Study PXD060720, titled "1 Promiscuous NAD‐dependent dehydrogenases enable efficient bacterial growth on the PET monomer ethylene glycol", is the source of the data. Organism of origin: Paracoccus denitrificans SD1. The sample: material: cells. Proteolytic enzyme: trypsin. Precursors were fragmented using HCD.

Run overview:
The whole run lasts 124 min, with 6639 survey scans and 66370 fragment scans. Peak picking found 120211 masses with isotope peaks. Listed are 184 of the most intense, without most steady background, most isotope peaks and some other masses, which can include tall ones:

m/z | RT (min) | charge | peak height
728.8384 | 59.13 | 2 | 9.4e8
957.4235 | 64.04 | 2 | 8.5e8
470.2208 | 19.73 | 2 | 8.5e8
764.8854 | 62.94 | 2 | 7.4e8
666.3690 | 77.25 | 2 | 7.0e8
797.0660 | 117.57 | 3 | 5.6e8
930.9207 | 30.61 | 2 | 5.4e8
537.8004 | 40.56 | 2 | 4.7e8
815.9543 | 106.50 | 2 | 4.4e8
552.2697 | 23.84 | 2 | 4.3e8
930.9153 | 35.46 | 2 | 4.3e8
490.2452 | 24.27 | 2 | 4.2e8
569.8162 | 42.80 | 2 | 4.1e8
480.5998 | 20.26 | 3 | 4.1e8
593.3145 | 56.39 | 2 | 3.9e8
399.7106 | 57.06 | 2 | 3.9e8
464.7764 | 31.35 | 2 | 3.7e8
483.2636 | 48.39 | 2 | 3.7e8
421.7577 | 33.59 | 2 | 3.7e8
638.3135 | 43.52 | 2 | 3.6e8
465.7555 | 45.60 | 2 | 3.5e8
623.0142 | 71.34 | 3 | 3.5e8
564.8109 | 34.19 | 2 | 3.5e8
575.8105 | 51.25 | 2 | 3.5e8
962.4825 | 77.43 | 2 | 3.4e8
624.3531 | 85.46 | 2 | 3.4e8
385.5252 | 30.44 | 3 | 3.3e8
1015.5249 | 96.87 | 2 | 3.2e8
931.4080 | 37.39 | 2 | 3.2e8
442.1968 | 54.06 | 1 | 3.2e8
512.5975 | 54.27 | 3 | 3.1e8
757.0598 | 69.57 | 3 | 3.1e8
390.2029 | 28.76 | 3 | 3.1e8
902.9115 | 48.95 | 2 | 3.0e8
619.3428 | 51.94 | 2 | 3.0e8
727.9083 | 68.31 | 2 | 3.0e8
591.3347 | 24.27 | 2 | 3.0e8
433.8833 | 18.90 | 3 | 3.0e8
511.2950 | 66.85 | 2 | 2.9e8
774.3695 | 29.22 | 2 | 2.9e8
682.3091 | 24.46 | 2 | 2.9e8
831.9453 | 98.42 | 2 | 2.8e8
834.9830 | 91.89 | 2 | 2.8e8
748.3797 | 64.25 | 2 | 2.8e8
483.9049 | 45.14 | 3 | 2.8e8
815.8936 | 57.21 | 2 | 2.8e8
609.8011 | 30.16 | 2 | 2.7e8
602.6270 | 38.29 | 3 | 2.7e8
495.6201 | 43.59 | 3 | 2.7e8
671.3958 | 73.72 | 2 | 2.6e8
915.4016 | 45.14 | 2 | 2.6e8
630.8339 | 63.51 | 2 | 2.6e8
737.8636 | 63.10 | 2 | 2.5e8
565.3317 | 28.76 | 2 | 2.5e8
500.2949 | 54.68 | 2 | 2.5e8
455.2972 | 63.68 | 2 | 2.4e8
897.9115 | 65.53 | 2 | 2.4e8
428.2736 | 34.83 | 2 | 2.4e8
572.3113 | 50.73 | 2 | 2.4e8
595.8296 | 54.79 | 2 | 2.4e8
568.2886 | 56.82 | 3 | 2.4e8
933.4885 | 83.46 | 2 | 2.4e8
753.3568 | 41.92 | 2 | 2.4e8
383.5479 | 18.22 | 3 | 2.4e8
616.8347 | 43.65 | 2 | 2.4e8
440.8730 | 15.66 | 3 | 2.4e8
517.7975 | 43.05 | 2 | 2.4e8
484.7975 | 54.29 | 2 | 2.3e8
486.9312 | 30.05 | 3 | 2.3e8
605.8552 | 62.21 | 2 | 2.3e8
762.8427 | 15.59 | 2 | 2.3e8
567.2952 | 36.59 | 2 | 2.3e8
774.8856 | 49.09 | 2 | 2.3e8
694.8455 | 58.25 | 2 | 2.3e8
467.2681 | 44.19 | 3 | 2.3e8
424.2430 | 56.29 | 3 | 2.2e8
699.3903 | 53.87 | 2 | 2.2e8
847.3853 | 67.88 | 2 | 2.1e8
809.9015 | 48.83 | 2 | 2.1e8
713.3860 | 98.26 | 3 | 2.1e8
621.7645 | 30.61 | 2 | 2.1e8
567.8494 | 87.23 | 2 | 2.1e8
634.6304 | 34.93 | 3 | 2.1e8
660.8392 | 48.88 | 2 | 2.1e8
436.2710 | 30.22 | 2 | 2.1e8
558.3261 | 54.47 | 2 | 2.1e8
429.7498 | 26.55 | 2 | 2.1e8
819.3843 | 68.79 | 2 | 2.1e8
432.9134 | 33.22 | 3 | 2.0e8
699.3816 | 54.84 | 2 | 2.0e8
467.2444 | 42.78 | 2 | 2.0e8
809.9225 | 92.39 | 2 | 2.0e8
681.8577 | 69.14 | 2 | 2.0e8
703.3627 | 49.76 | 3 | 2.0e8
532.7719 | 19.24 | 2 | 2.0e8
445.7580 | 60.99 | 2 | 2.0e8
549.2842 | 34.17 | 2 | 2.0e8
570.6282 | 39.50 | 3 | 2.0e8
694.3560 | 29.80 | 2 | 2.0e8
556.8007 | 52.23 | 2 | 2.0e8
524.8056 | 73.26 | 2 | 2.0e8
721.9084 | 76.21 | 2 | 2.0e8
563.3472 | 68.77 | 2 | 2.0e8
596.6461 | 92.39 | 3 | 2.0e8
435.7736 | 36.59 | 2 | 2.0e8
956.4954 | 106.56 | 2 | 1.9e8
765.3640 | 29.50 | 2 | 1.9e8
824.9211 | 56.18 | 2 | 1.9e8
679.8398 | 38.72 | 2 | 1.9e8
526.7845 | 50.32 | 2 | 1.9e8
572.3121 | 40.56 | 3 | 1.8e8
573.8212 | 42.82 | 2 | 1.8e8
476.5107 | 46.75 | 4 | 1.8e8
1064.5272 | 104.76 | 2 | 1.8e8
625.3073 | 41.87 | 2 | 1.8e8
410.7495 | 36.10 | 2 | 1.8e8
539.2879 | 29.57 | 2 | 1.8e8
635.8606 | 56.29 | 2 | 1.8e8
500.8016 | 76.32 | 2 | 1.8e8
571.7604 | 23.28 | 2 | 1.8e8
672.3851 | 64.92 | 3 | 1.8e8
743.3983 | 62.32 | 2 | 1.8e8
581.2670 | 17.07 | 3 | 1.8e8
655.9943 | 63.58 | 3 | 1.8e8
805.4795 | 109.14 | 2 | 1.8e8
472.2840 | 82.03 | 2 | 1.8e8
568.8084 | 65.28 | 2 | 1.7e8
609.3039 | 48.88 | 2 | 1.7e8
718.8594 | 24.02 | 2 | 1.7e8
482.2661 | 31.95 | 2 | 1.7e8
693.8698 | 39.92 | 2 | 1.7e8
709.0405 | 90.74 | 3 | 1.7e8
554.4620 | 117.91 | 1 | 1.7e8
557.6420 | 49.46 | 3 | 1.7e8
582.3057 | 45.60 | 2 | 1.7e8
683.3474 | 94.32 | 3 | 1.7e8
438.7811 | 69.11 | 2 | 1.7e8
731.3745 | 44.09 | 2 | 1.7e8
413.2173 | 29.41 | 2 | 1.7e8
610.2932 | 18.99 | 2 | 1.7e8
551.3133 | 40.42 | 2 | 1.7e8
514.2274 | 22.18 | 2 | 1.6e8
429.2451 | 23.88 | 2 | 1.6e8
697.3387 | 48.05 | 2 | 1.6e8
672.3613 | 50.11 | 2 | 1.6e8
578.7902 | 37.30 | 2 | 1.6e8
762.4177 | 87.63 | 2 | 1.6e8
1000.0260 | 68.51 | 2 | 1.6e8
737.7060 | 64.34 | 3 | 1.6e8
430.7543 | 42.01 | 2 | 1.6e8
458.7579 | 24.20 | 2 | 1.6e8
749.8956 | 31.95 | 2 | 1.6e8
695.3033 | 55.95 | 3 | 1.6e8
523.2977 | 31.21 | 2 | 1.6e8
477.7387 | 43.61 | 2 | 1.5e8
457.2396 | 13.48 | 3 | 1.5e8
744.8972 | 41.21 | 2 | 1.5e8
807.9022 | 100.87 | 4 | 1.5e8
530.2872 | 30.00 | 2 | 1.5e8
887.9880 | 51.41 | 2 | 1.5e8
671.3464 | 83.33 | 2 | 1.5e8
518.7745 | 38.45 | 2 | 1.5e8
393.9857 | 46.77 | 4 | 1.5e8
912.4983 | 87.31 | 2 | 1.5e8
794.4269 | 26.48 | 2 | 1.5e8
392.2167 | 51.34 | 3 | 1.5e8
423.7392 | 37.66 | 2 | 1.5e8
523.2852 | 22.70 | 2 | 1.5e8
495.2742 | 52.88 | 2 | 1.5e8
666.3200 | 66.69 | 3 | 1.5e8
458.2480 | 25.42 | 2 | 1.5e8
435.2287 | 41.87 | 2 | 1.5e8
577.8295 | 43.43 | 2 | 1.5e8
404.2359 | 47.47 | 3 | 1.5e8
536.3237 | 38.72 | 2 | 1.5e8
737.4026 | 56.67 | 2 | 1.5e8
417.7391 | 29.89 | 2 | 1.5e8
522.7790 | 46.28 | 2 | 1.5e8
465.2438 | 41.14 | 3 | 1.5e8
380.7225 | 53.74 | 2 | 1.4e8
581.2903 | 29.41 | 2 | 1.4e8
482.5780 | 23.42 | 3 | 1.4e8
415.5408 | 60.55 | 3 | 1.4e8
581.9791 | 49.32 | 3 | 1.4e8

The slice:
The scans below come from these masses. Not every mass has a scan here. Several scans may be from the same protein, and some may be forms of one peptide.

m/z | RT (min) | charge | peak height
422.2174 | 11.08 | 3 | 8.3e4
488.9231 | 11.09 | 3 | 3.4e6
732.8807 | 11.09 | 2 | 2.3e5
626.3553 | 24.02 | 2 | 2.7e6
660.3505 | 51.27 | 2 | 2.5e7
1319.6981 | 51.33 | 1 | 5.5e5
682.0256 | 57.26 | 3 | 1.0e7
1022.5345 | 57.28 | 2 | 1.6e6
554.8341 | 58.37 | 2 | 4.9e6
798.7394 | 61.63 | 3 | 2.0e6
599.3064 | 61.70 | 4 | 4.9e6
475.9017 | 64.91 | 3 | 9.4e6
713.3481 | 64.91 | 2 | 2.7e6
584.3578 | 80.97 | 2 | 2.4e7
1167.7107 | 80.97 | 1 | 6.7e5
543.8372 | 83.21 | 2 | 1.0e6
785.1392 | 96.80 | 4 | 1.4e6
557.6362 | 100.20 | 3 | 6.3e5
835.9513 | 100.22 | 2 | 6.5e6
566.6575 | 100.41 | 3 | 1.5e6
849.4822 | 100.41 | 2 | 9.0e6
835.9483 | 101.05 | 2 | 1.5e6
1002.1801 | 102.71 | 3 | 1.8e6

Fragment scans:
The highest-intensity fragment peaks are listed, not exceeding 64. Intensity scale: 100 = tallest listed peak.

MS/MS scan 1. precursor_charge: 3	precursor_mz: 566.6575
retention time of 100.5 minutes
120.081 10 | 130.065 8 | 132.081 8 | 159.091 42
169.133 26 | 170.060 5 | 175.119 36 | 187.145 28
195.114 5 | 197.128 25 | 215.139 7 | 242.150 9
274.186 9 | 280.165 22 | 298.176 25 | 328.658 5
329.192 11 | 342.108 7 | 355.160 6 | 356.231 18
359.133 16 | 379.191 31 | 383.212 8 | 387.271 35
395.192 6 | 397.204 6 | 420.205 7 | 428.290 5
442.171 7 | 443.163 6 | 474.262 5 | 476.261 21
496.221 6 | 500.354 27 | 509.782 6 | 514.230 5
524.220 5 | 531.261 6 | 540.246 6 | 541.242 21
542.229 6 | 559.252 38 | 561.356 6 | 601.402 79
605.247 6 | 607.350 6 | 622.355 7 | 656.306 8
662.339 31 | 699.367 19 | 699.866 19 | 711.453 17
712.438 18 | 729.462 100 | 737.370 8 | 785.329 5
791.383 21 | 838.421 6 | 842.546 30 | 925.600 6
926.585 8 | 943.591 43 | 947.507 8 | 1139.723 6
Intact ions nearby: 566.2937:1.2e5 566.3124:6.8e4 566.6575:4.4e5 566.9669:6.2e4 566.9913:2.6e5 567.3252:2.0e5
Peaks accounted for: 159.091 = immonium W, 169.133 = int. VP-CO, 175.119 = y1, 187.145 = int. TL-CO, 197.128 = int. VP, 215.139 = int. TL, 242.150 = int. LQ, 274.186 = y2, 280.165 = int. TVP-H2O, 298.176 = int. TVP, 356.231 = y6-H2O^2, 359.133 = b3, 387.271 = y3, 442.171 = b4-H2O, 500.354 = y4, 541.242 = b5-H2O, 559.252 = b5, 561.356 = y10-H2O^2, 601.402 = y5, 656.306 = b6, 711.453 = y6-H2O, 712.438 = y6-NH3, 729.462 = y6, 842.546 = y7, 943.591 = y8, 1139.723 = y10
Peptide call: WGDTVPVTLQTLLVR, firm
Source protein: ABC-type transport auxiliary lipoprotein component domain-containing protein (Pden_2314, A1B4G1)

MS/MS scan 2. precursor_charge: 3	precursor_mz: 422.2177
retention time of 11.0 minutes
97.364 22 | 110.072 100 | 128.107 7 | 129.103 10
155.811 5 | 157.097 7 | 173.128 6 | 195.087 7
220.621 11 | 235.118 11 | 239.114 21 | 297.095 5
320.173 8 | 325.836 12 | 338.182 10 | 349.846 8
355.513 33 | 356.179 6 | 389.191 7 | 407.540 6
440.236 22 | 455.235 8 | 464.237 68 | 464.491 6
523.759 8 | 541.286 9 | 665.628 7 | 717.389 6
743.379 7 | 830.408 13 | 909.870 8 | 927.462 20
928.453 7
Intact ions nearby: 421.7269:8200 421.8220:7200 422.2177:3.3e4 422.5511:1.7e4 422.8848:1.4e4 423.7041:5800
Peaks accounted for: 110.072 = immonium H, 173.128 = a2, 220.621 = y3^2, 235.118 = int. HP, 239.114 = int. TH, 320.173 = b3-H2O, 338.182 = b3, 355.513 = y9^3, 440.236 = y3, 464.237 = y8^2, 523.759 = y9-H2O^2, 541.286 = y4, 743.379 = y6, 830.408 = y7, 927.462 = y8
Peptide call: VTHPSTTTHQR, firm
Source protein: O-succinylhomoserine sulfhydrylase (metZ, A1BA18)

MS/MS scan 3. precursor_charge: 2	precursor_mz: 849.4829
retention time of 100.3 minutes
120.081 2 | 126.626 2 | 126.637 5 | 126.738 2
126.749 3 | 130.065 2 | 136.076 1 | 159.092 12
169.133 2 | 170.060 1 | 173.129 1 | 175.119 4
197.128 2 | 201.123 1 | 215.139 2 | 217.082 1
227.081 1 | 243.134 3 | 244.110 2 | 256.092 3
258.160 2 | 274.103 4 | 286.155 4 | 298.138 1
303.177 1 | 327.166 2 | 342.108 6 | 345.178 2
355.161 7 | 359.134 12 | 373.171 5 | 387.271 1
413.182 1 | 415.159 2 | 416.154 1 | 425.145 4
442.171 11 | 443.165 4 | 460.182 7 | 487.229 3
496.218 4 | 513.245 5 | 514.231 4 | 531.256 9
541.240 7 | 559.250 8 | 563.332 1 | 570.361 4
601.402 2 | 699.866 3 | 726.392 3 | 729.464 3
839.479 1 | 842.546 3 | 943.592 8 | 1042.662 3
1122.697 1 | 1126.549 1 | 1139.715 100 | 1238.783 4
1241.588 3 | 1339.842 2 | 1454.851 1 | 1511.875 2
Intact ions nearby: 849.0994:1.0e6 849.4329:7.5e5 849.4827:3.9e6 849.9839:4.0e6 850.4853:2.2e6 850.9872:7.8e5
Same neutral mass as scan 1, at another charge and at about the same time. The peaks in common include scan 1's b5, y1, y3, y5, y6, y7, y8 and y10.
Peaks accounted for: 159.092 = immonium W, 169.133 = int. VP-CO, 173.129 = int. TV-CO, 175.119 = y1, 197.128 = int. VP, 201.123 = int. TV, 215.139 = int. TL, 217.082 = int. DT, 244.110 = b2, 256.092 = int. GDT-H2O, 274.103 = int. GDT, 359.134 = b3, 373.171 = int. GDTV, 387.271 = y3, 442.171 = b4-H2O, 460.182 = b4, 531.256 = a5, 541.240 = b5-H2O, 559.250 = b5, 570.361 = y10^2, 601.402 = y5, 729.464 = y6, 842.546 = y7, 943.592 = y8, 1042.662 = y9, 1122.697 = y10-NH3, 1139.715 = y10, 1238.783 = y11, 1339.842 = y12, 1454.851 = y13, 1511.875 = y14
Peptide call: WGDTVPVTLQTLLVR, firm
Source protein: ABC-type transport auxiliary lipoprotein component domain-containing protein (Pden_2314, A1B4G1)

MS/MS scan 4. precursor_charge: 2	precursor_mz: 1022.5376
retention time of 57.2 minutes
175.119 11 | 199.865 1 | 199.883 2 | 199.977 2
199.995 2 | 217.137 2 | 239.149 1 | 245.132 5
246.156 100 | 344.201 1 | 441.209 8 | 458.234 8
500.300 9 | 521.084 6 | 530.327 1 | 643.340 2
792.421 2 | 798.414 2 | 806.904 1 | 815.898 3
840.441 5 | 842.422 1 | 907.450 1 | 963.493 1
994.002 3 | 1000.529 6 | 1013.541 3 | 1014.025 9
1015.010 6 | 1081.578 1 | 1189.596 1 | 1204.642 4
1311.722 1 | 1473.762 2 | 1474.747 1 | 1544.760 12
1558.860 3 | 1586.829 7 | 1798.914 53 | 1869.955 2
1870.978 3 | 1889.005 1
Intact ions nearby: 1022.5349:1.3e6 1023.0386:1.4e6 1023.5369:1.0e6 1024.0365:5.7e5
Peaks accounted for: 175.119 = y1, 217.137 = a2, 245.132 = b2, 246.156 = y2, 344.201 = b3, 441.209 = y4-NH3, 458.234 = y4, 500.300 = b4, 840.441 = b7, 842.422 = y14-NH3^2, 963.493 = y8, 1013.541 = precursor-H2O^2, 1014.025 = precursor-NH3^2, 1081.578 = b9, 1204.642 = y10, 1473.762 = b12, 1544.760 = y13, 1586.829 = b13, 1798.914 = b15, 1869.955 = b16
Peptide call: IMVRPNELQTQYLPDAR, firm
Source protein: ABC-type transport auxiliary lipoprotein component domain-containing protein (Pden_2314, A1B4G1)

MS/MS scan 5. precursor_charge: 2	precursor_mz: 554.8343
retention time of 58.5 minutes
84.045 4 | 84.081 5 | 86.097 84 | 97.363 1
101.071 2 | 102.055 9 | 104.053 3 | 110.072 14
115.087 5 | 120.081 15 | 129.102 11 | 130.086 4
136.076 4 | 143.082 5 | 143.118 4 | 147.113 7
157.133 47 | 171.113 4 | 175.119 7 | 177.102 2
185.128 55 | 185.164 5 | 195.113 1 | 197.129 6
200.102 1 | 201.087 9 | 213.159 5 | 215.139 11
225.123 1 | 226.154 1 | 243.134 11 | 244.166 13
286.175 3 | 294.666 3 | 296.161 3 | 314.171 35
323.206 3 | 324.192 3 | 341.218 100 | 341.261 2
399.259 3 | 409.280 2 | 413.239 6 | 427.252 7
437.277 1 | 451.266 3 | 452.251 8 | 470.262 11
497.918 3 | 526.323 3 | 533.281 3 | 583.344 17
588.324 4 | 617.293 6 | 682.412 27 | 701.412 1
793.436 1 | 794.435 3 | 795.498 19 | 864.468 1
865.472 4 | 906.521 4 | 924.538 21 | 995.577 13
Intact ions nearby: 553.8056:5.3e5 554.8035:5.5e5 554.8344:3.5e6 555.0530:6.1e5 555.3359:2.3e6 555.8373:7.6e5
Peaks accounted for: 84.045 = immonium E-H2O, 84.081 = immonium K-NH3, 86.097 = immonium L/I, 102.055 = immonium E, 129.102 = y1-H2O, 130.086 = y1-NH3, 147.113 = y1, 157.133 = a2, 185.128 = b2, 185.164 = int. LV-CO, 195.113 = int. PP, 201.087 = int. AE, 213.159 = int. LV, 215.139 = int. EL-CO, 225.123 = int. EL-H2O, 226.154 = y2-H2O, 243.134 = int. EL, 244.166 = y2, 286.175 = a3, 296.161 = b3-H2O, 314.171 = b3, 323.206 = y3-H2O, 324.192 = y3-NH3, 341.218 = y3, 399.259 = a4, 413.239 = int. AELV, 427.252 = b4, 452.251 = y4-H2O, 470.262 = y4, 526.323 = b5, 583.344 = y5, 682.412 = y6, 795.498 = y7, 906.521 = y8-H2O, 924.538 = y8, 995.577 = y9
Peptide call: LAELVIEPPK, firm
Source protein: ABC-type transport auxiliary lipoprotein component domain-containing protein (Pden_2314, A1B4G1)

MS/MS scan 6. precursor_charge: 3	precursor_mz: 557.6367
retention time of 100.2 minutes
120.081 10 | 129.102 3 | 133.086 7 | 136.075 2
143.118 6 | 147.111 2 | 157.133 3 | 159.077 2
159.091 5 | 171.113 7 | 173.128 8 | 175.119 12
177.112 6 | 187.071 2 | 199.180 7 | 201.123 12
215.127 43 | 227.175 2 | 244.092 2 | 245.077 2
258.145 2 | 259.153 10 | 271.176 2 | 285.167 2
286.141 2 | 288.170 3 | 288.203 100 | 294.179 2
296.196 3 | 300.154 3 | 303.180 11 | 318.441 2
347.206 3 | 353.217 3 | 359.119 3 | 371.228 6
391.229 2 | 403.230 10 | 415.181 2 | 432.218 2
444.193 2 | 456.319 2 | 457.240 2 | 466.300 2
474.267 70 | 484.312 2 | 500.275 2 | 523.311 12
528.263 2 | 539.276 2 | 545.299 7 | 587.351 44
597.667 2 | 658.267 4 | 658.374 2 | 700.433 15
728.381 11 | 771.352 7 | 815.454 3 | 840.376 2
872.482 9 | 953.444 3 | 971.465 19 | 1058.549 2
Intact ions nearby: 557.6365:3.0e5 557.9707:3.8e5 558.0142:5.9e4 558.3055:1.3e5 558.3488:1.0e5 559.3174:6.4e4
Peaks accounted for: 143.118 = int. IG-CO, 159.077 = int. DA-CO, 171.113 = int. IG, 173.128 = a2, 175.119 = y1, 187.071 = int. DA, 199.180 = int. LI-CO, 201.123 = b2, 227.175 = int. LI, 244.092 = int. DAG, 245.077 = int. ED, 258.145 = int. SIG, 271.176 = y2-NH3, 286.141 = int. GDL, 288.203 = y2, 294.179 = y5^2, 296.196 = b3-H2O, 300.154 = int. GLE, 353.217 = b4-H2O, 359.119 = int. DAGD, 371.228 = b4, 403.230 = y3, 415.181 = int. GLED, 456.319 = a5, 457.240 = y4-NH3, 466.300 = b5-H2O, 474.267 = y4, 484.312 = b5, 587.351 = y5, 700.433 = y6, 728.381 = b7, 815.454 = y7, 872.482 = y8, 971.465 = b10, 1058.549 = y10
Peptide call: LSIGLEDAGDLIADIR, firm
Source protein: O-succinylhomoserine sulfhydrylase (metZ, A1BA18)

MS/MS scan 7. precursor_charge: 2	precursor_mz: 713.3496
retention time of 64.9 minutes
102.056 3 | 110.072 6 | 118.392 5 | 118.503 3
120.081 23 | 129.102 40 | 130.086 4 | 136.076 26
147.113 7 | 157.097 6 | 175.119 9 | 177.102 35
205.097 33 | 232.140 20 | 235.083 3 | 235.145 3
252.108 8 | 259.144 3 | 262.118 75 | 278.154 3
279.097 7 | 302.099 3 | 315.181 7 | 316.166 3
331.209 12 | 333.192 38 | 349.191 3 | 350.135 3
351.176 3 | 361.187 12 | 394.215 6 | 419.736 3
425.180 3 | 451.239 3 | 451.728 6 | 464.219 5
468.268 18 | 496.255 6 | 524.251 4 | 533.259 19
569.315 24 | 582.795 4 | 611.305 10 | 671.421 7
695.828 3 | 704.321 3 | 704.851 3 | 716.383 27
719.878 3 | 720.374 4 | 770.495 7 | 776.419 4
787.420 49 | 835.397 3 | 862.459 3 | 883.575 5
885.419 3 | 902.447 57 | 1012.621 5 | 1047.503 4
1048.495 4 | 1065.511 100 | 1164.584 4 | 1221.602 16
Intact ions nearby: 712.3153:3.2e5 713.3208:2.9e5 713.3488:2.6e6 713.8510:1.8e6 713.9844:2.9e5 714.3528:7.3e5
Peaks accounted for: 110.072 = immonium H, 120.081 = immonium F, 129.102 = int. GV-CO, 136.076 = immonium Y, 157.097 = int. GV, 175.119 = y1, 177.102 = a2, 205.097 = b2, 232.140 = y2, 262.118 = b3, 279.097 = int. YD, 331.209 = y3, 333.192 = a4, 350.135 = int. YDA, 361.187 = b4, 394.215 = y7^2, 451.239 = y4-NH3, 451.728 = y8^2, 468.268 = y4, 496.255 = a5, 524.251 = b5, 533.259 = y9^2, 569.315 = y5, 582.795 = y10^2, 611.305 = y11^2, 716.383 = y6, 787.420 = y7, 885.419 = y8-NH3, 902.447 = y8, 1047.503 = y9-H2O, 1065.511 = y9, 1164.584 = y10, 1221.602 = y11
Peptide call: GFGVYDAFTHVGR, firm
Source protein: ABC-type transport auxiliary lipoprotein component domain-containing protein (Pden_2314, A1B4G1)

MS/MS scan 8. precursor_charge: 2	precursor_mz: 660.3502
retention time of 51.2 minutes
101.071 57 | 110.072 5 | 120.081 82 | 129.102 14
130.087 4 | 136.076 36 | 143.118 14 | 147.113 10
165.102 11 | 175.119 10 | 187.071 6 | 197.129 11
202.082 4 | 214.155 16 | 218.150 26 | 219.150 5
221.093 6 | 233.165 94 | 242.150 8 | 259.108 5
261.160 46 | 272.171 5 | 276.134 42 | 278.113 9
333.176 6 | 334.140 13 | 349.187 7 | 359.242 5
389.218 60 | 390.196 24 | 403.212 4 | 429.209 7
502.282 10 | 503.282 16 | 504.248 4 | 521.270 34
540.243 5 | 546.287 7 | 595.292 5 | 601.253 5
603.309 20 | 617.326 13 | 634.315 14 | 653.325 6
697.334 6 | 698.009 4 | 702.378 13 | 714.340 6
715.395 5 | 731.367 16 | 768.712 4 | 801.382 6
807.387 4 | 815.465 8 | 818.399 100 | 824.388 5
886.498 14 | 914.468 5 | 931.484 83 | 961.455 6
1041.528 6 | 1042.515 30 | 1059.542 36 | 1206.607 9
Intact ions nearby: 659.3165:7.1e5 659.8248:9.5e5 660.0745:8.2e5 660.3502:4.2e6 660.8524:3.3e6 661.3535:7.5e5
Peaks accounted for: 101.071 = immonium Q, 120.081 = immonium F, 129.102 = y1-H2O, 130.087 = y1-NH3, 147.113 = y1, 187.071 = int. DA, 202.082 = int. SN, 214.155 = int. QI-CO, 218.150 = y2, 233.165 = a2, 242.150 = int. QI, 261.160 = b2, 276.134 = int. FQ, 333.176 = y3, 389.218 = b3, 390.196 = y4, 429.209 = int. ISNN, 503.282 = y5, 521.270 = y10-H2O^2, 595.292 = y11-NH3^2, 617.326 = y6, 714.340 = y7-NH3, 731.367 = y7, 818.399 = y8, 931.484 = y9, 1041.528 = y10-H2O, 1042.515 = y10-NH3, 1059.542 = y10, 1206.607 = y11
Peptide call: IFQISNNLGDAK, firm
Source protein: O-succinylhomoserine sulfhydrylase (metZ, A1BA18)

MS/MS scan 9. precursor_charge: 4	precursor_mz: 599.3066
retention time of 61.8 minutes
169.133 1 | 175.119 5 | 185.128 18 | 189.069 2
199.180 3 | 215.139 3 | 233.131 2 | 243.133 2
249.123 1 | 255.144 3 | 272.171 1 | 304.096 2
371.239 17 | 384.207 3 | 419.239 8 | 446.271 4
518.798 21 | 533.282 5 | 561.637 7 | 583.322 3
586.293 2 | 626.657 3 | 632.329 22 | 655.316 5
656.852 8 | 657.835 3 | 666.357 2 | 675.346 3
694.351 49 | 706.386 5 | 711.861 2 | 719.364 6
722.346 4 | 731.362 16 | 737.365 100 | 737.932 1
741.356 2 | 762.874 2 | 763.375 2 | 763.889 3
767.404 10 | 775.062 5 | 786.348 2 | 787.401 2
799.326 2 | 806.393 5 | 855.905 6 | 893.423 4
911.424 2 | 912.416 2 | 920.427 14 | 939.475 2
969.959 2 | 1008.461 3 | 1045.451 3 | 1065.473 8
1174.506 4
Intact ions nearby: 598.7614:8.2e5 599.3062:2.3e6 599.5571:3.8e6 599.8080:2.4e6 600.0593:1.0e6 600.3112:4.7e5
Peaks accounted for: 175.119 = y1, 185.128 = b2, 215.139 = int. LE-CO, 243.133 = int. LE, 255.144 = y2-NH3, 272.171 = y2, 371.239 = y3, 384.207 = y7^2, 518.798 = y9^2, 561.637 = y14^3, 583.322 = y10^2, 632.329 = y16^3, 656.852 = y11^2, 675.346 = y17^3, 694.351 = y18^3, 706.386 = y12^2, 737.365 = y19^3, 767.404 = y7, 775.062 = y20^3, 939.475 = y16-NH3^2, 1065.473 = b10-NH3
Peptide call: ALEGEPDRDVFELRPPSDVPR, firm
Source protein: ABC-type transport auxiliary lipoprotein component domain-containing protein (Pden_2314, A1B4G1)
Another precursor seems to contribute: MGDSSWNPFR (2+), giving 189.069 = b2, 304.096 = b3, 419.239 = y3, 533.282 = y4, 719.364 = y5, 806.393 = y6, 893.423 = y7

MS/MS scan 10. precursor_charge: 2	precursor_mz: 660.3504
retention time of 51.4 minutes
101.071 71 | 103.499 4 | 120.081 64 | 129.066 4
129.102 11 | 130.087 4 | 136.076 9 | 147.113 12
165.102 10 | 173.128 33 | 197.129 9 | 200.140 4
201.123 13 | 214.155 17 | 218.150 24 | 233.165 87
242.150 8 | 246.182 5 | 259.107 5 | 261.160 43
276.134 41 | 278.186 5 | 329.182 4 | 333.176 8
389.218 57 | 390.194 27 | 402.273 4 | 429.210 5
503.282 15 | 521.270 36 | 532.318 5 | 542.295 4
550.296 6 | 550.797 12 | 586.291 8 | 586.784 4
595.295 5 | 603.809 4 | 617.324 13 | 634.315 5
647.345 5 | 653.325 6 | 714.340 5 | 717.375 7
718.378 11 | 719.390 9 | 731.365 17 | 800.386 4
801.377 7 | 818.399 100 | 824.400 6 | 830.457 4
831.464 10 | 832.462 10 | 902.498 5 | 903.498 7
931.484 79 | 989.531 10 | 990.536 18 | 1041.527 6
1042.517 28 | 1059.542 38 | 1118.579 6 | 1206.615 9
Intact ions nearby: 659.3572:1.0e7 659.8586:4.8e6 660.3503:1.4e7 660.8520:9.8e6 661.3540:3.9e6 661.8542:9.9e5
The same precursor as scan 8 and at about the same time. Shared peaks include that scan's y4, y5, y6, y7, y8, y9, y10 and y11.
Peaks accounted for: 101.071 = immonium Q, 120.081 = immonium F, 129.102 = y1-H2O, 130.087 = y1-NH3, 147.113 = y1, 200.140 = y2-H2O, 201.123 = y2-NH3, 214.155 = int. QI-CO, 218.150 = y2, 233.165 = a2, 242.150 = int. QI, 261.160 = b2, 276.134 = int. FQ, 333.176 = y3, 389.218 = b3, 390.194 = y4, 429.210 = int. ISNN, 503.282 = y5, 521.270 = y10-H2O^2, 595.295 = y11-NH3^2, 603.809 = y11^2, 617.324 = y6, 714.340 = y7-NH3, 731.365 = y7, 800.386 = b7-NH3, 801.377 = y8-NH3, 818.399 = y8, 931.484 = y9, 1041.527 = y10-H2O, 1042.517 = y10-NH3, 1059.542 = y10, 1206.615 = y11
Peptide call: IFQISNNLGDAK, firm
Source protein: O-succinylhomoserine sulfhydrylase (metZ, A1BA18)
Another precursor seems to contribute: SLQSALADEGVVK (2+), giving 246.182 = y2, 329.182 = b3, 402.273 = y4, 717.375 = y7, 830.457 = y8

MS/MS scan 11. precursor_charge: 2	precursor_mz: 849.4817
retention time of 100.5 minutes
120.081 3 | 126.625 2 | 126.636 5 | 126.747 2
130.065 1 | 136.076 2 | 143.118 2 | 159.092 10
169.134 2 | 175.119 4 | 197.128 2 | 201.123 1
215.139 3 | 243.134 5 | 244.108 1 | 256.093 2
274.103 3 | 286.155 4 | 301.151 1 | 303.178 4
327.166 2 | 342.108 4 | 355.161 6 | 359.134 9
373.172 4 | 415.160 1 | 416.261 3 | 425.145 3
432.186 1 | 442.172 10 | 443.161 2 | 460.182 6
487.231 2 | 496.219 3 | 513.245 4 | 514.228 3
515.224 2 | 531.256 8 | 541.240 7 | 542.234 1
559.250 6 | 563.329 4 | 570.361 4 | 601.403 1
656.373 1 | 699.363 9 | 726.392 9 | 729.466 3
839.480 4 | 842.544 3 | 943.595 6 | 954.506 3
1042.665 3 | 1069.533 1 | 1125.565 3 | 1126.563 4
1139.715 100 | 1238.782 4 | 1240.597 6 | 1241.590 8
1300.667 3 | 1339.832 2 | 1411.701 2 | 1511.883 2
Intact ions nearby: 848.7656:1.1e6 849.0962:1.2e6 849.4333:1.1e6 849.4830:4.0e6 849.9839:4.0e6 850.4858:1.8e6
Same neutral mass as scan 1, at another charge and at about the same time. Recurring here: scan 1's b3, b5, y1, y5, y6, y7, y8 and y10.
Peaks accounted for: 159.092 = immonium W, 169.134 = int. VP-CO, 175.119 = y1, 197.128 = int. VP, 201.123 = int. TV, 215.139 = int. TL, 244.108 = b2, 256.093 = int. GDT-H2O, 274.103 = int. GDT, 359.134 = b3, 373.172 = int. GDTV, 432.186 = a4, 442.172 = b4-H2O, 460.182 = b4, 531.256 = a5, 541.240 = b5-H2O, 559.250 = b5, 570.361 = y10^2, 601.403 = y5, 729.466 = y6, 842.544 = y7, 943.595 = y8, 1042.665 = y9, 1139.715 = y10, 1238.782 = y11, 1339.832 = y12, 1511.883 = y14
Peptide call: WGDTVPVTLQTLLVR, firm
Source protein: ABC-type transport auxiliary lipoprotein component domain-containing protein (Pden_2314, A1B4G1)

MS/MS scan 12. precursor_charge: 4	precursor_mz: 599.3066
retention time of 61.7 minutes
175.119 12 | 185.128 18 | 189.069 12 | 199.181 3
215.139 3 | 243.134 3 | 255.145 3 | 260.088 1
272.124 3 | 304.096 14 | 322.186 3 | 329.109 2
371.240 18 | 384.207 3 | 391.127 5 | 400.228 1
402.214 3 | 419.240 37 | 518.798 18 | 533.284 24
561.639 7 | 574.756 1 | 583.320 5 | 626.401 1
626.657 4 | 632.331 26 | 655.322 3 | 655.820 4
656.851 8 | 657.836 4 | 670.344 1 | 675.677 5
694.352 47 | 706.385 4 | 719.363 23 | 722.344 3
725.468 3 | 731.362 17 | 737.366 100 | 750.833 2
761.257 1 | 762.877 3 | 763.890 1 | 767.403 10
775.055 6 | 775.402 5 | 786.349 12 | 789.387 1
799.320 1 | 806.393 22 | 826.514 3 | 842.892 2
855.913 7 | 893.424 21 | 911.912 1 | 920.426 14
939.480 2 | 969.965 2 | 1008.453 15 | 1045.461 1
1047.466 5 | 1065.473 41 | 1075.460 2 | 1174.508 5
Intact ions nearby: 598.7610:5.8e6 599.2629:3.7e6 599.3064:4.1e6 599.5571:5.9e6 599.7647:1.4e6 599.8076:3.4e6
The same precursor as scan 9 and at about the same time. Recurring here: scan 9's y10^2, y11^2, y12^2, y14^3, y16^3, y18^3, y19^3 and y20^3.
Peaks accounted for: 175.119 = y1, 185.128 = b2, 215.139 = int. LE-CO, 243.134 = int. LE, 255.145 = y2-NH3, 371.240 = y3, 384.207 = y7^2, 518.798 = y9^2, 561.639 = y14^3, 583.320 = y10^2, 632.331 = y16^3, 656.851 = y11^2, 694.352 = y18^3, 706.385 = y12^2, 737.366 = y19^3, 767.403 = y7, 775.055 = y20^3, 939.480 = y16-NH3^2
Peptide call: ALEGEPDRDVFELRPPSDVPR, firm
Source protein: ABC-type transport auxiliary lipoprotein component domain-containing protein (Pden_2314, A1B4G1)
Another precursor seems to contribute: MGDSSWNPFR (2+), giving 189.069 = b2, 304.096 = b3, 322.186 = y2, 391.127 = b4, 419.240 = y3, 533.284 = y4, 719.363 = y5, 806.393 = y6, 893.424 = y7, 1008.453 = y8, 1065.473 = y9

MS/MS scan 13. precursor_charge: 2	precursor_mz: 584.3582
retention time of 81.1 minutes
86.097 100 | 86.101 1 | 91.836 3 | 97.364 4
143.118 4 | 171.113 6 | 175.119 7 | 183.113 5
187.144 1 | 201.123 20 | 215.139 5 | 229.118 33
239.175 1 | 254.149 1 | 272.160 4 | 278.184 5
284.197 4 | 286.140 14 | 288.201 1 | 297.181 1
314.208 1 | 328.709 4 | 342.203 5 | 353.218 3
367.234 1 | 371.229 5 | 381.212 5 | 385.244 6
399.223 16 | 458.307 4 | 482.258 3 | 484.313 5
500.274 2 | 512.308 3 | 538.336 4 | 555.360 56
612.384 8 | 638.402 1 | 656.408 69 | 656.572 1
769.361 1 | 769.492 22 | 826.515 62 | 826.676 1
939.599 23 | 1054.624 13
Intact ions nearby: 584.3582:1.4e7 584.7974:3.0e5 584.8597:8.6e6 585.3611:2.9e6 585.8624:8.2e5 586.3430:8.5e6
Peaks accounted for: 86.097 = immonium L/I, 143.118 = int. LG-CO, 171.113 = int. LG, 175.119 = y1, 187.144 = int. IT-CO, 201.123 = a2, 215.139 = int. IT, 229.118 = b2, 254.149 = int. GIT-H2O, 272.160 = int. GIT, 278.184 = y5^2, 284.197 = int. LGI, 286.140 = int. DLG, 288.201 = y2, 314.208 = a3, 328.709 = y6^2, 342.203 = b3, 371.229 = a4, 381.212 = b4-H2O, 385.244 = int. LGIT, 399.223 = b4, 458.307 = y4, 484.313 = a5, 512.308 = b5, 538.336 = y5-NH3, 555.360 = y5, 638.402 = y6-H2O, 656.408 = y6, 769.492 = y7, 826.515 = y8, 939.599 = y9, 1054.624 = y10
Peptide call: LDLGITPGLLR, firm
Source protein: O-succinylhomoserine sulfhydrylase (metZ, A1BA18)

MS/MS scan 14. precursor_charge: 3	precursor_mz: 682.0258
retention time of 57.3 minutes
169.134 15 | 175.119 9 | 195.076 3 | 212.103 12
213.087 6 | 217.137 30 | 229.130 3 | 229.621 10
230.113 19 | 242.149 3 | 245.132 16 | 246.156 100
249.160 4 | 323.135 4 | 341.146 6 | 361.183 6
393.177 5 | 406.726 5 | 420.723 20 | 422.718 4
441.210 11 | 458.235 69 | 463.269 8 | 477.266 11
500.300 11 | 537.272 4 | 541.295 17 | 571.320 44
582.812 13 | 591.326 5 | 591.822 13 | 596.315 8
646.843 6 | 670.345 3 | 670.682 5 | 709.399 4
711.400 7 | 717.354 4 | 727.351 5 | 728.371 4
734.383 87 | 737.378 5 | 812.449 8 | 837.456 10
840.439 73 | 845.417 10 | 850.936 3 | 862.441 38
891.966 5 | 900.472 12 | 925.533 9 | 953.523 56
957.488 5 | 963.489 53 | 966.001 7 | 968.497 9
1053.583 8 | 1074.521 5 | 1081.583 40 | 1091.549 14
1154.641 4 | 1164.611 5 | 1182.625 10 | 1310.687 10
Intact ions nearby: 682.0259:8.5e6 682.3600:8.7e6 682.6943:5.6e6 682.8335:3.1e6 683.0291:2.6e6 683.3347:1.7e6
The same neutral mass as scan 4, at another charge and at about the same time. The peaks in common include scan 4's b2, b4, b7, b9, y1, y2, y4 and y8.
Peaks accounted for: 175.119 = y1, 212.103 = int. PN, 213.087 = int. PD, 217.137 = a2, 229.130 = y2-NH3, 229.621 = y4^2, 230.113 = int. QT, 242.149 = int. LQ, 245.132 = b2, 246.156 = y2, 323.135 = int. PNE-H2O, 341.146 = int. PNE, 361.183 = y3, 393.177 = int. TQY, 420.723 = b7^2, 422.718 = y7-H2O^2, 441.210 = y4-NH3, 458.235 = y4, 477.266 = b8^2, 500.300 = b4, 537.272 = y9-H2O^2, 541.295 = b9^2, 571.320 = y5, 582.812 = b10-H2O^2, 591.822 = b10^2, 646.843 = b11-H2O^2, 711.400 = b6, 717.354 = y6-NH3, 728.371 = b12-H2O^2, 734.383 = y6, 737.378 = b12^2, 812.449 = a7, 840.439 = b7, 845.417 = y7-NH3, 850.936 = y14^2, 862.441 = y7, 891.966 = y15-NH3^2, 900.472 = y15^2, 925.533 = a8, 953.523 = b8, 957.488 = y16-NH3^2, 963.489 = y8, 966.001 = y16^2, 1053.583 = a9, 1074.521 = y9-NH3, 1081.583 = b9, 1091.549 = y9, 1154.641 = a10, 1164.611 = b10-H2O, 1182.625 = b10, 1310.687 = b11
Peptide call: IMVRPNELQTQYLPDAR, firm
Source protein: ABC-type transport auxiliary lipoprotein component domain-containing protein (Pden_2314, A1B4G1)

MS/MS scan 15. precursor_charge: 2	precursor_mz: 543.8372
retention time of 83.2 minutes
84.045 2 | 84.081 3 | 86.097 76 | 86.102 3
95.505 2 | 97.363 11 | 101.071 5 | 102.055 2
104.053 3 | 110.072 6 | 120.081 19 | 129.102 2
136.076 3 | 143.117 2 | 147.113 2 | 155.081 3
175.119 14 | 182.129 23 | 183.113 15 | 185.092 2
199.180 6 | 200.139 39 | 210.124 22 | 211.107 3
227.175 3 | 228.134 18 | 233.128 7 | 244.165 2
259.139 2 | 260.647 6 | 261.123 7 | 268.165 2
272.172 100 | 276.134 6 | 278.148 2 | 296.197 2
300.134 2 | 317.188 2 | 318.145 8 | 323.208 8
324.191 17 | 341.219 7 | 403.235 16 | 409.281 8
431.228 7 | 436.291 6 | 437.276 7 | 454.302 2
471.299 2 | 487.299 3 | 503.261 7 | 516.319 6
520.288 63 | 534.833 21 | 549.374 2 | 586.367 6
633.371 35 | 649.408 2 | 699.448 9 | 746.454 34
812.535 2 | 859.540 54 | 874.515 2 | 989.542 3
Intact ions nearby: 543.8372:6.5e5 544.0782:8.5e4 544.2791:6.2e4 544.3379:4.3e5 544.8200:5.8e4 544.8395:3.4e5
Peaks accounted for: 84.045 = immonium Q-NH3, 86.097 = immonium L/I, 101.071 = a1, 120.081 = immonium F, 175.119 = y1, 199.180 = int. LL-CO, 200.139 = a2, 210.124 = b2-H2O, 211.107 = b2-NH3, 227.175 = int. LL, 228.134 = b2, 259.139 = y2-NH3, 260.647 = y4^2, 317.188 = y5^2, 323.208 = b3-H2O, 324.191 = b3-NH3, 341.219 = b3, 436.291 = b4-H2O, 437.276 = b4-NH3, 454.302 = b4, 471.299 = y8-NH3^2, 503.261 = y4-NH3, 520.288 = y4, 534.833 = precursor-H2O^2, 549.374 = b5-H2O, 633.371 = y5, 746.454 = y6, 859.540 = y7
Peptide call: QVLLLPFTR, firm
Source protein: Ribosome maturation factor RimM (rimM, A1B8V4)

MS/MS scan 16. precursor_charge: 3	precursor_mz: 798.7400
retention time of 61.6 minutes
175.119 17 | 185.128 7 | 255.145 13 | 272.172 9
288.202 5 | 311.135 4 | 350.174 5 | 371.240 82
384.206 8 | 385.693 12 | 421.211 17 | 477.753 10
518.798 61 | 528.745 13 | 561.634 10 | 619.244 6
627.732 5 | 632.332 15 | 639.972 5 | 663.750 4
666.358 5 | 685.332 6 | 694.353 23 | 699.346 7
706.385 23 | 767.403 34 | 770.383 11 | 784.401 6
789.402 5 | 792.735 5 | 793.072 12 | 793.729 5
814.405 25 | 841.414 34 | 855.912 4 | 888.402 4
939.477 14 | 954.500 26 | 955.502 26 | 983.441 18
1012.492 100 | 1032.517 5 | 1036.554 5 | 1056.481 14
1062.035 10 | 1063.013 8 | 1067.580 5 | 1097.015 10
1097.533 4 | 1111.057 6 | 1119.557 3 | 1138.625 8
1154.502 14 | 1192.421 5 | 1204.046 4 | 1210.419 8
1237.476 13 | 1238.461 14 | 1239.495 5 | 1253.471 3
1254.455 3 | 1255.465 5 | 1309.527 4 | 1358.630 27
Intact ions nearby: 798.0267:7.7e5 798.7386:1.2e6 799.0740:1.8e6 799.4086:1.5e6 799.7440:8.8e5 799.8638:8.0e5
Same neutral mass as scan 9, at another charge and at about the same time. Shared peaks include that scan's y1, y2, y3, y7, y7^2, y9^2, y12^2 and y18^3.
Peaks accounted for: 175.119 = y1, 185.128 = b2, 255.145 = y2-NH3, 272.172 = y2, 371.240 = y3, 384.206 = y7^2, 518.798 = y9^2, 694.353 = y18^3, 706.385 = y12^2, 767.403 = y7, 792.735 = precursor-H2O^3, 793.072 = precursor-H2O^3+i, 814.405 = b14^2, 939.477 = y16-NH3^2, 983.441 = b9, 1012.492 = b18^2, 1032.517 = y18-NH3^2, 1358.630 = b12
Peptide call: ALEGEPDRDVFELRPPSDVPR, good
Source protein: ABC-type transport auxiliary lipoprotein component domain-containing protein (Pden_2314, A1B4G1)

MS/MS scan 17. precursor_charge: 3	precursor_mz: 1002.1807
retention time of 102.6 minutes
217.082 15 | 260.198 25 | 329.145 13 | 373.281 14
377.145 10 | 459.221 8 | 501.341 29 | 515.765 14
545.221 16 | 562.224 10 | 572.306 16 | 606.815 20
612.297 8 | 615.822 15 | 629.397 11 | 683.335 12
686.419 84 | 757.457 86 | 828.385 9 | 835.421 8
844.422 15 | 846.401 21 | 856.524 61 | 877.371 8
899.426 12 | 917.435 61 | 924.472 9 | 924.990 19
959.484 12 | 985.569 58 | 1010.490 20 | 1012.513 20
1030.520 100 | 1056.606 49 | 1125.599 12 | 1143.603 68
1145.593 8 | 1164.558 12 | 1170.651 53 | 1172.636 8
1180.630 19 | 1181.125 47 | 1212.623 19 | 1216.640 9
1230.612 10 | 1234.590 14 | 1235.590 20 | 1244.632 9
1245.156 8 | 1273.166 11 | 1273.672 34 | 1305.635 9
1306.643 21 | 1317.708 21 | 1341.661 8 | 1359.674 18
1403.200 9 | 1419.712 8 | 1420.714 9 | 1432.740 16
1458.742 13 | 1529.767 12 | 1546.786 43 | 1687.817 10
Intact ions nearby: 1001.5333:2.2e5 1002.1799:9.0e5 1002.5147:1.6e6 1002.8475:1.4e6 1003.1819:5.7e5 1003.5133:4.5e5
Peaks accounted for: 217.082 = int. SE, 260.198 = y2, 329.145 = int. VND, 373.281 = y3, 377.145 = int. NDF, 501.341 = y5, 629.397 = y6, 683.335 = b8, 686.419 = y7, 757.457 = y8, 828.385 = b9-H2O, 846.401 = b9, 856.524 = y9, 899.426 = b10-H2O, 917.435 = b10, 985.569 = y10, 1012.513 = b11-H2O, 1030.520 = b11, 1056.606 = y11, 1125.599 = b12-H2O, 1143.603 = b12, 1170.651 = y12, 1212.623 = b13-H2O, 1317.708 = y13, 1341.661 = b14-H2O, 1359.674 = b14, 1432.740 = y14, 1458.742 = b15, 1529.767 = y15-NH3, 1546.786 = y15, 1687.817 = b17
Peptide call: APLGTAGDYALISEVNDFNAEVAGQGAIIK, fair; alternatively PALGTAGDYALISEVNDFNAEVAGQGAIIK, speculative
These differ by one swap of neighbours.
Source protein: ABC-type transport auxiliary lipoprotein component domain-containing protein (Pden_2314, A1B4G1), if the peptide is right

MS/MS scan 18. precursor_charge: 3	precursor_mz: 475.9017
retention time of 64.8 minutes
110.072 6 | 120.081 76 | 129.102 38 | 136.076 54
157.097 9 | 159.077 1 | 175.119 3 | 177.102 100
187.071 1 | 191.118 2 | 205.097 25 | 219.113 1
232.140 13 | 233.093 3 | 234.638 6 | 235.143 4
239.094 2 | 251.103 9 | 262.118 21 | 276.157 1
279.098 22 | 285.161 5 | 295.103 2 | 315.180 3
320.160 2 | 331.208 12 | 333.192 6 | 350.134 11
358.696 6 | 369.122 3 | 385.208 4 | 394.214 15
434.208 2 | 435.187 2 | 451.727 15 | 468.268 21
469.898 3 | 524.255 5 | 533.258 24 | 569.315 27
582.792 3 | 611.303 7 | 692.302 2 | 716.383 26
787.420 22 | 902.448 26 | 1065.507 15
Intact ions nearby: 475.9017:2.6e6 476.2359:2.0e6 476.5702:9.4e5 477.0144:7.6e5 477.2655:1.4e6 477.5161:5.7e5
Same neutral mass as scan 7, at another charge and at about the same time. Shared peaks include scan 7's y7, y7^2, y8, y8^2, y9, y9^2, y10^2 and y11^2.
Peaks accounted for: 110.072 = immonium H, 120.081 = immonium F, 129.102 = int. GV-CO, 136.076 = immonium Y, 157.097 = int. GV, 159.077 = int. DA-CO, 175.119 = y1, 177.102 = a2, 187.071 = int. DA, 191.118 = int. AF-CO, 205.097 = b2, 219.113 = int. AF, 232.140 = y2, 234.638 = y4^2, 251.103 = int. YD-CO, 262.118 = b3, 276.157 = y5-H2O^2, 279.098 = int. YD, 285.161 = y5^2, 320.160 = int. GVY, 331.208 = y3, 350.134 = int. YDA, 358.696 = y6^2, 385.208 = y7-H2O^2, 394.214 = y7^2, 435.187 = int. GVYD, 451.727 = y8^2, 468.268 = y4, 469.898 = precursor-H2O^3, 524.255 = b5, 533.258 = y9^2, 569.315 = y5, 582.792 = y10^2, 611.303 = y11^2, 692.302 = b7-H2O, 716.383 = y6, 787.420 = y7, 902.448 = y8, 1065.507 = y9
Peptide call: GFGVYDAFTHVGR, firm
Source protein: ABC-type transport auxiliary lipoprotein component domain-containing protein (Pden_2314, A1B4G1)

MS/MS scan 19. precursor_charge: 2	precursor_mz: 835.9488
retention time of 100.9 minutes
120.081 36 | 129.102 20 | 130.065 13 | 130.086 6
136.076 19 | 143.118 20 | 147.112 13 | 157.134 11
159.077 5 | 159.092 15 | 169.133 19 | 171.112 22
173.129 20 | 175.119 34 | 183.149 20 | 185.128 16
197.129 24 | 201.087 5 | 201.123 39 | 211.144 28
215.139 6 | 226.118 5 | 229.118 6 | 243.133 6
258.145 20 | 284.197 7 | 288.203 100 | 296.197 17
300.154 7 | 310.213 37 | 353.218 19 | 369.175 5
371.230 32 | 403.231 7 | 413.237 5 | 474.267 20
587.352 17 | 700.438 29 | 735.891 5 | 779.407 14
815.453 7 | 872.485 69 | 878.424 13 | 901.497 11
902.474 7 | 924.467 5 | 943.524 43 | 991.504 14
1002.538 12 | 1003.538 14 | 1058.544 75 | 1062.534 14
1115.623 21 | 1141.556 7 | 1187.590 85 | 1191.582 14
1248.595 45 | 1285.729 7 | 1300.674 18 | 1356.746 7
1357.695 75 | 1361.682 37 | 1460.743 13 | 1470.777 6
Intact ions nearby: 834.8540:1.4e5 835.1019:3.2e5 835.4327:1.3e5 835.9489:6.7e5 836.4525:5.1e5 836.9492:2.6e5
The same neutral mass as scan 6, in a different charge state. Shared peaks include scan 6's y2, y3, y4, y5, y6, y7, y8 and y10.
Peaks accounted for: 143.118 = int. IG-CO, 157.134 = int. IA-CO, 171.112 = int. IG, 173.129 = a2, 175.119 = y1, 185.128 = int. IA, 201.123 = b2, 215.139 = int. LE-CO, 229.118 = int. DL, 243.133 = int. LE, 258.145 = int. SIG, 284.197 = int. IGL, 288.203 = y2, 296.197 = b3-H2O, 300.154 = int. GLE, 353.218 = b4-H2O, 371.230 = b4, 403.231 = y3, 413.237 = int. IGLE, 474.267 = y4, 587.352 = y5, 700.438 = y6, 735.891 = y14^2, 779.407 = y15^2, 815.453 = y7, 872.485 = y8, 943.524 = y9, 1058.544 = y10, 1187.590 = y11, 1300.674 = y12, 1357.695 = y13, 1470.777 = y14
Peptide call: LSIGLEDAGDLIADIR, firm
Source protein: O-succinylhomoserine sulfhydrylase (metZ, A1BA18)
Another precursor seems to contribute: LPVLGEALTWETWR (2+), giving 211.144 = b2, 310.213 = b3, 991.504 = y7, 1062.534 = y8, 1191.582 = y9, 1248.595 = y10, 1361.682 = y11

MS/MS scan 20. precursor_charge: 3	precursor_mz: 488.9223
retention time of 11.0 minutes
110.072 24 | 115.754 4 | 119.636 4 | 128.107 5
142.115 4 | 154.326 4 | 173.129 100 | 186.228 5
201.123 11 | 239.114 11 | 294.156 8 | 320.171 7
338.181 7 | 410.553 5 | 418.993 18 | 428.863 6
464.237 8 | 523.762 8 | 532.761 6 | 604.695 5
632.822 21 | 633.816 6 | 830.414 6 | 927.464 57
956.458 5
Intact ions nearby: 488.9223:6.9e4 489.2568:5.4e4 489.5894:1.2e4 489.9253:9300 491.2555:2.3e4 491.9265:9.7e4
Against scan 2, this peptide measures about 200.11 Da heavier. The two peak together, so the shorter may have broken off the longer in the ion source. The peaks in common include scan 2's y7, y8 and y8^2.
Peaks accounted for: 110.072 = immonium H, 173.129 = a2, 201.123 = b2, 239.114 = int. TH, 320.171 = int. VTH-H2O, 338.181 = int. VTH, 464.237 = y8^2, 523.762 = y9-H2O^2, 532.761 = y9^2, 632.822 = y11^2, 830.414 = y7, 927.464 = y8
Peptide call: SIVTHPSTTTHQR, good
Source protein: O-succinylhomoserine sulfhydrylase (metZ, A1BA18)

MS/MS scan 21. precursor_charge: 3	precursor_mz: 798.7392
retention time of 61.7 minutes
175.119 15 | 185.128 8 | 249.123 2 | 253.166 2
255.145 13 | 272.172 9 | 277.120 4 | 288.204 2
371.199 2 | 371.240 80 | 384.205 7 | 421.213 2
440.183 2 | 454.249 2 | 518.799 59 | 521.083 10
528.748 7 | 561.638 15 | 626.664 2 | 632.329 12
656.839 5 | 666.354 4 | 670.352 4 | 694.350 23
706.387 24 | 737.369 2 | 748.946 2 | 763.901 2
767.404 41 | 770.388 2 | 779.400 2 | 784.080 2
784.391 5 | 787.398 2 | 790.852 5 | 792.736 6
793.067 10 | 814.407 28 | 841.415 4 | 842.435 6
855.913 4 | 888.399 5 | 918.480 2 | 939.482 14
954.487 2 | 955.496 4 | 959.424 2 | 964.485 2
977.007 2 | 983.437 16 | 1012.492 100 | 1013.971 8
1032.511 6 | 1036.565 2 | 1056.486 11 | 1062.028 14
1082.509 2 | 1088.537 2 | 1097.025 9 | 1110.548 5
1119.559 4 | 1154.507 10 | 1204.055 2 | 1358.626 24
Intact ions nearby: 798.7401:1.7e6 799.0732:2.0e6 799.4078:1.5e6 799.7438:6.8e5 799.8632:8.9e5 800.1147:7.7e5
The same neutral mass as scan 9, in a different charge state and at about the same time. Recurring here: scan 9's y2, y3, y7, y7^2, y9^2, y12^2, y18^3 and y19^3.
Peaks accounted for: 175.119 = y1, 185.128 = b2, 249.123 = int. FE-CO, 255.145 = y2-NH3, 272.172 = y2, 277.120 = int. FE, 371.240 = y3, 384.205 = y7^2, 518.799 = y9^2, 670.352 = y6, 694.350 = y18^3, 706.387 = y12^2, 737.369 = y19^3, 763.901 = y13^2, 767.404 = y7, 792.736 = precursor-H2O^3, 793.067 = precursor-NH3^3, 814.407 = b14^2, 939.482 = y16-NH3^2, 983.437 = b9, 1012.492 = b18^2, 1032.511 = y18-NH3^2, 1062.028 = b19^2, 1082.509 = b10, 1097.025 = y19-NH3^2, 1110.548 = b20^2, 1358.626 = b12
Peptide call: ALEGEPDRDVFELRPPSDVPR, firm
Source protein: ABC-type transport auxiliary lipoprotein component domain-containing protein (Pden_2314, A1B4G1)

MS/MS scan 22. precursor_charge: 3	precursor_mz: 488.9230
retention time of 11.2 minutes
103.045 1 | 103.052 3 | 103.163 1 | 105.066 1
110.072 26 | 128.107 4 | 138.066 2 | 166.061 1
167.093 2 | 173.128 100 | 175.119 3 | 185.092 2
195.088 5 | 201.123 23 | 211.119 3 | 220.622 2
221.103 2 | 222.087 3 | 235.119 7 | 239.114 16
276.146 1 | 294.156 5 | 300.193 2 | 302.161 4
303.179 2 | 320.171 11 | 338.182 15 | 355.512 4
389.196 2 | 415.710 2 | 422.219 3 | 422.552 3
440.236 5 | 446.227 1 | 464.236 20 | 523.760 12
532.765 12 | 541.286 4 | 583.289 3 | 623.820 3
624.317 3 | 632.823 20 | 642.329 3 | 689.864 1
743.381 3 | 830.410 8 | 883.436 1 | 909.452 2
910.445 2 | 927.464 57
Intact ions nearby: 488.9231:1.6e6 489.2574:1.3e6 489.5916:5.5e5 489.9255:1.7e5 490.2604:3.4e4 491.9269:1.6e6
The same precursor as scan 20 and at about the same time. Recurring here: scan 20's b2, y7, y8, y8^2, y9^2 and y11^2.
Peaks accounted for: 110.072 = immonium H, 173.128 = a2, 175.119 = y1, 185.092 = int. PS, 201.123 = b2, 211.119 = int. TH-CO, 220.622 = y3^2, 221.103 = int. TH-H2O, 235.119 = int. HP, 239.114 = int. TH, 300.193 = b3, 303.179 = y2, 320.171 = int. VTH-H2O, 338.182 = int. VTH, 389.196 = y10^3, 415.710 = y7^2, 422.219 = y11^3, 422.552 = y11^3+i, 440.236 = y3, 464.236 = y8^2, 523.760 = y9-H2O^2, 532.765 = y9^2, 541.286 = y4, 583.289 = y10^2, 623.820 = y11-H2O^2, 624.317 = y5-H2O, 632.823 = y11^2, 642.329 = y5, 743.381 = y6, 830.410 = y7, 909.452 = y8-H2O, 910.445 = y8-NH3, 927.464 = y8
Peptide call: SIVTHPSTTTHQR, firm
Source protein: O-succinylhomoserine sulfhydrylase (metZ, A1BA18)

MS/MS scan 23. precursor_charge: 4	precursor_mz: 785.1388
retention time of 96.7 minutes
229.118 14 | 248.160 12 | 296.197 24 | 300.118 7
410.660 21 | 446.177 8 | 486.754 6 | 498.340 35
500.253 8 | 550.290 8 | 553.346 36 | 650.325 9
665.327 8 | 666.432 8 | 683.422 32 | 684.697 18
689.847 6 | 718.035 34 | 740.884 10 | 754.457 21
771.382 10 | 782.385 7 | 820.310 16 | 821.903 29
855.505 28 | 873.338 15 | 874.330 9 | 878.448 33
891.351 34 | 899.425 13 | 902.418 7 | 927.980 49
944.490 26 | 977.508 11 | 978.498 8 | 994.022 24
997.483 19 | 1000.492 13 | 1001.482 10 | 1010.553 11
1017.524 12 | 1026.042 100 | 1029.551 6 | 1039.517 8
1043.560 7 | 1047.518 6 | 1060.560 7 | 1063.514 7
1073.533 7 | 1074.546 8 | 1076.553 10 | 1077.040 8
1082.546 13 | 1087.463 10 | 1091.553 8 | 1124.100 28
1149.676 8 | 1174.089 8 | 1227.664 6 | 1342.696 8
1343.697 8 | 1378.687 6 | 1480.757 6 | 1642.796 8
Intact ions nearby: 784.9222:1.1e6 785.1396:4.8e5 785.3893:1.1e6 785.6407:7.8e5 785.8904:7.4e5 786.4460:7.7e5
Peaks accounted for: none made
Peptide call: none found

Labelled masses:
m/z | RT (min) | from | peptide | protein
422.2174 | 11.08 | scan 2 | VTHPSTTTHQR | metZ
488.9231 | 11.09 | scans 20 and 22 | SIVTHPSTTTHQR | metZ
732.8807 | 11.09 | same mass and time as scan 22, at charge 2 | SIVTHPSTTTHQR | metZ
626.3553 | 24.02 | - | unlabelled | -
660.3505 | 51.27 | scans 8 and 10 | IFQISNNLGDAK | metZ
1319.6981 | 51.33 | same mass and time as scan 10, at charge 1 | IFQISNNLGDAK | metZ
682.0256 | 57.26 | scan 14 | IMVRPNELQTQYLPDAR | ABC-type transport auxiliary lipoprotein component domain-containing protein (A1B4G1)
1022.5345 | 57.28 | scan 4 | IMVRPNELQTQYLPDAR | ABC-type transport auxiliary lipoprotein component domain-containing protein (A1B4G1)
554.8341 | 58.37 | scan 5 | LAELVIEPPK | ABC-type transport auxiliary lipoprotein component domain-containing protein (A1B4G1)
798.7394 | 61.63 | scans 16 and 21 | ALEGEPDRDVFELRPPSDVPR | ABC-type transport auxiliary lipoprotein component domain-containing protein (A1B4G1)
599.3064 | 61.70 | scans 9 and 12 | ALEGEPDRDVFELRPPSDVPR | ABC-type transport auxiliary lipoprotein component domain-containing protein (A1B4G1)
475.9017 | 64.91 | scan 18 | GFGVYDAFTHVGR | ABC-type transport auxiliary lipoprotein component domain-containing protein (A1B4G1)
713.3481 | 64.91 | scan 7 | GFGVYDAFTHVGR | ABC-type transport auxiliary lipoprotein component domain-containing protein (A1B4G1)
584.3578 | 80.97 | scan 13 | LDLGITPGLLR | metZ
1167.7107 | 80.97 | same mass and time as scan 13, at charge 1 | LDLGITPGLLR | metZ
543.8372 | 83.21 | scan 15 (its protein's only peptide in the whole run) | QVLLLPFTR | rimM (rests on one peptide)
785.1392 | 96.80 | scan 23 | unlabelled | -
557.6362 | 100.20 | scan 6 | LSIGLEDAGDLIADIR | metZ
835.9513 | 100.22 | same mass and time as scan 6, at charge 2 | LSIGLEDAGDLIADIR | metZ
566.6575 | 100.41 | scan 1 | WGDTVPVTLQTLLVR | ABC-type transport auxiliary lipoprotein component domain-containing protein (A1B4G1)
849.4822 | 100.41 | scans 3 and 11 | WGDTVPVTLQTLLVR | ABC-type transport auxiliary lipoprotein component domain-containing protein (A1B4G1)
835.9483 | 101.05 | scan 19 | LSIGLEDAGDLIADIR | metZ
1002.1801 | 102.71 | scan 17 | APLGTAGDYALISEVNDFNAEVAGQGAIIK (uncertain) | ABC-type transport auxiliary lipoprotein component domain-containing protein (A1B4G1), if the peptide is right

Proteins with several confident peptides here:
- Scans 1, 3, 4, 5, 7, 9, 11, 12, 14, 16, 18 and 21: 5 peptides of ABC-type transport auxiliary lipoprotein component domain-containing protein (Pden_2314, A1B4G1). These scans cover residues 22-42, 49-58 and 68-112 of its 208 residues. Scan 17 may belong here too.
- Scans 2, 6, 8, 10, 13, 19, 20 and 22: 5 peptides of O-succinylhomoserine sulfhydrylase (metZ, A1BA18). These scans cover residues 337-361 and 368-394 of its 398 residues.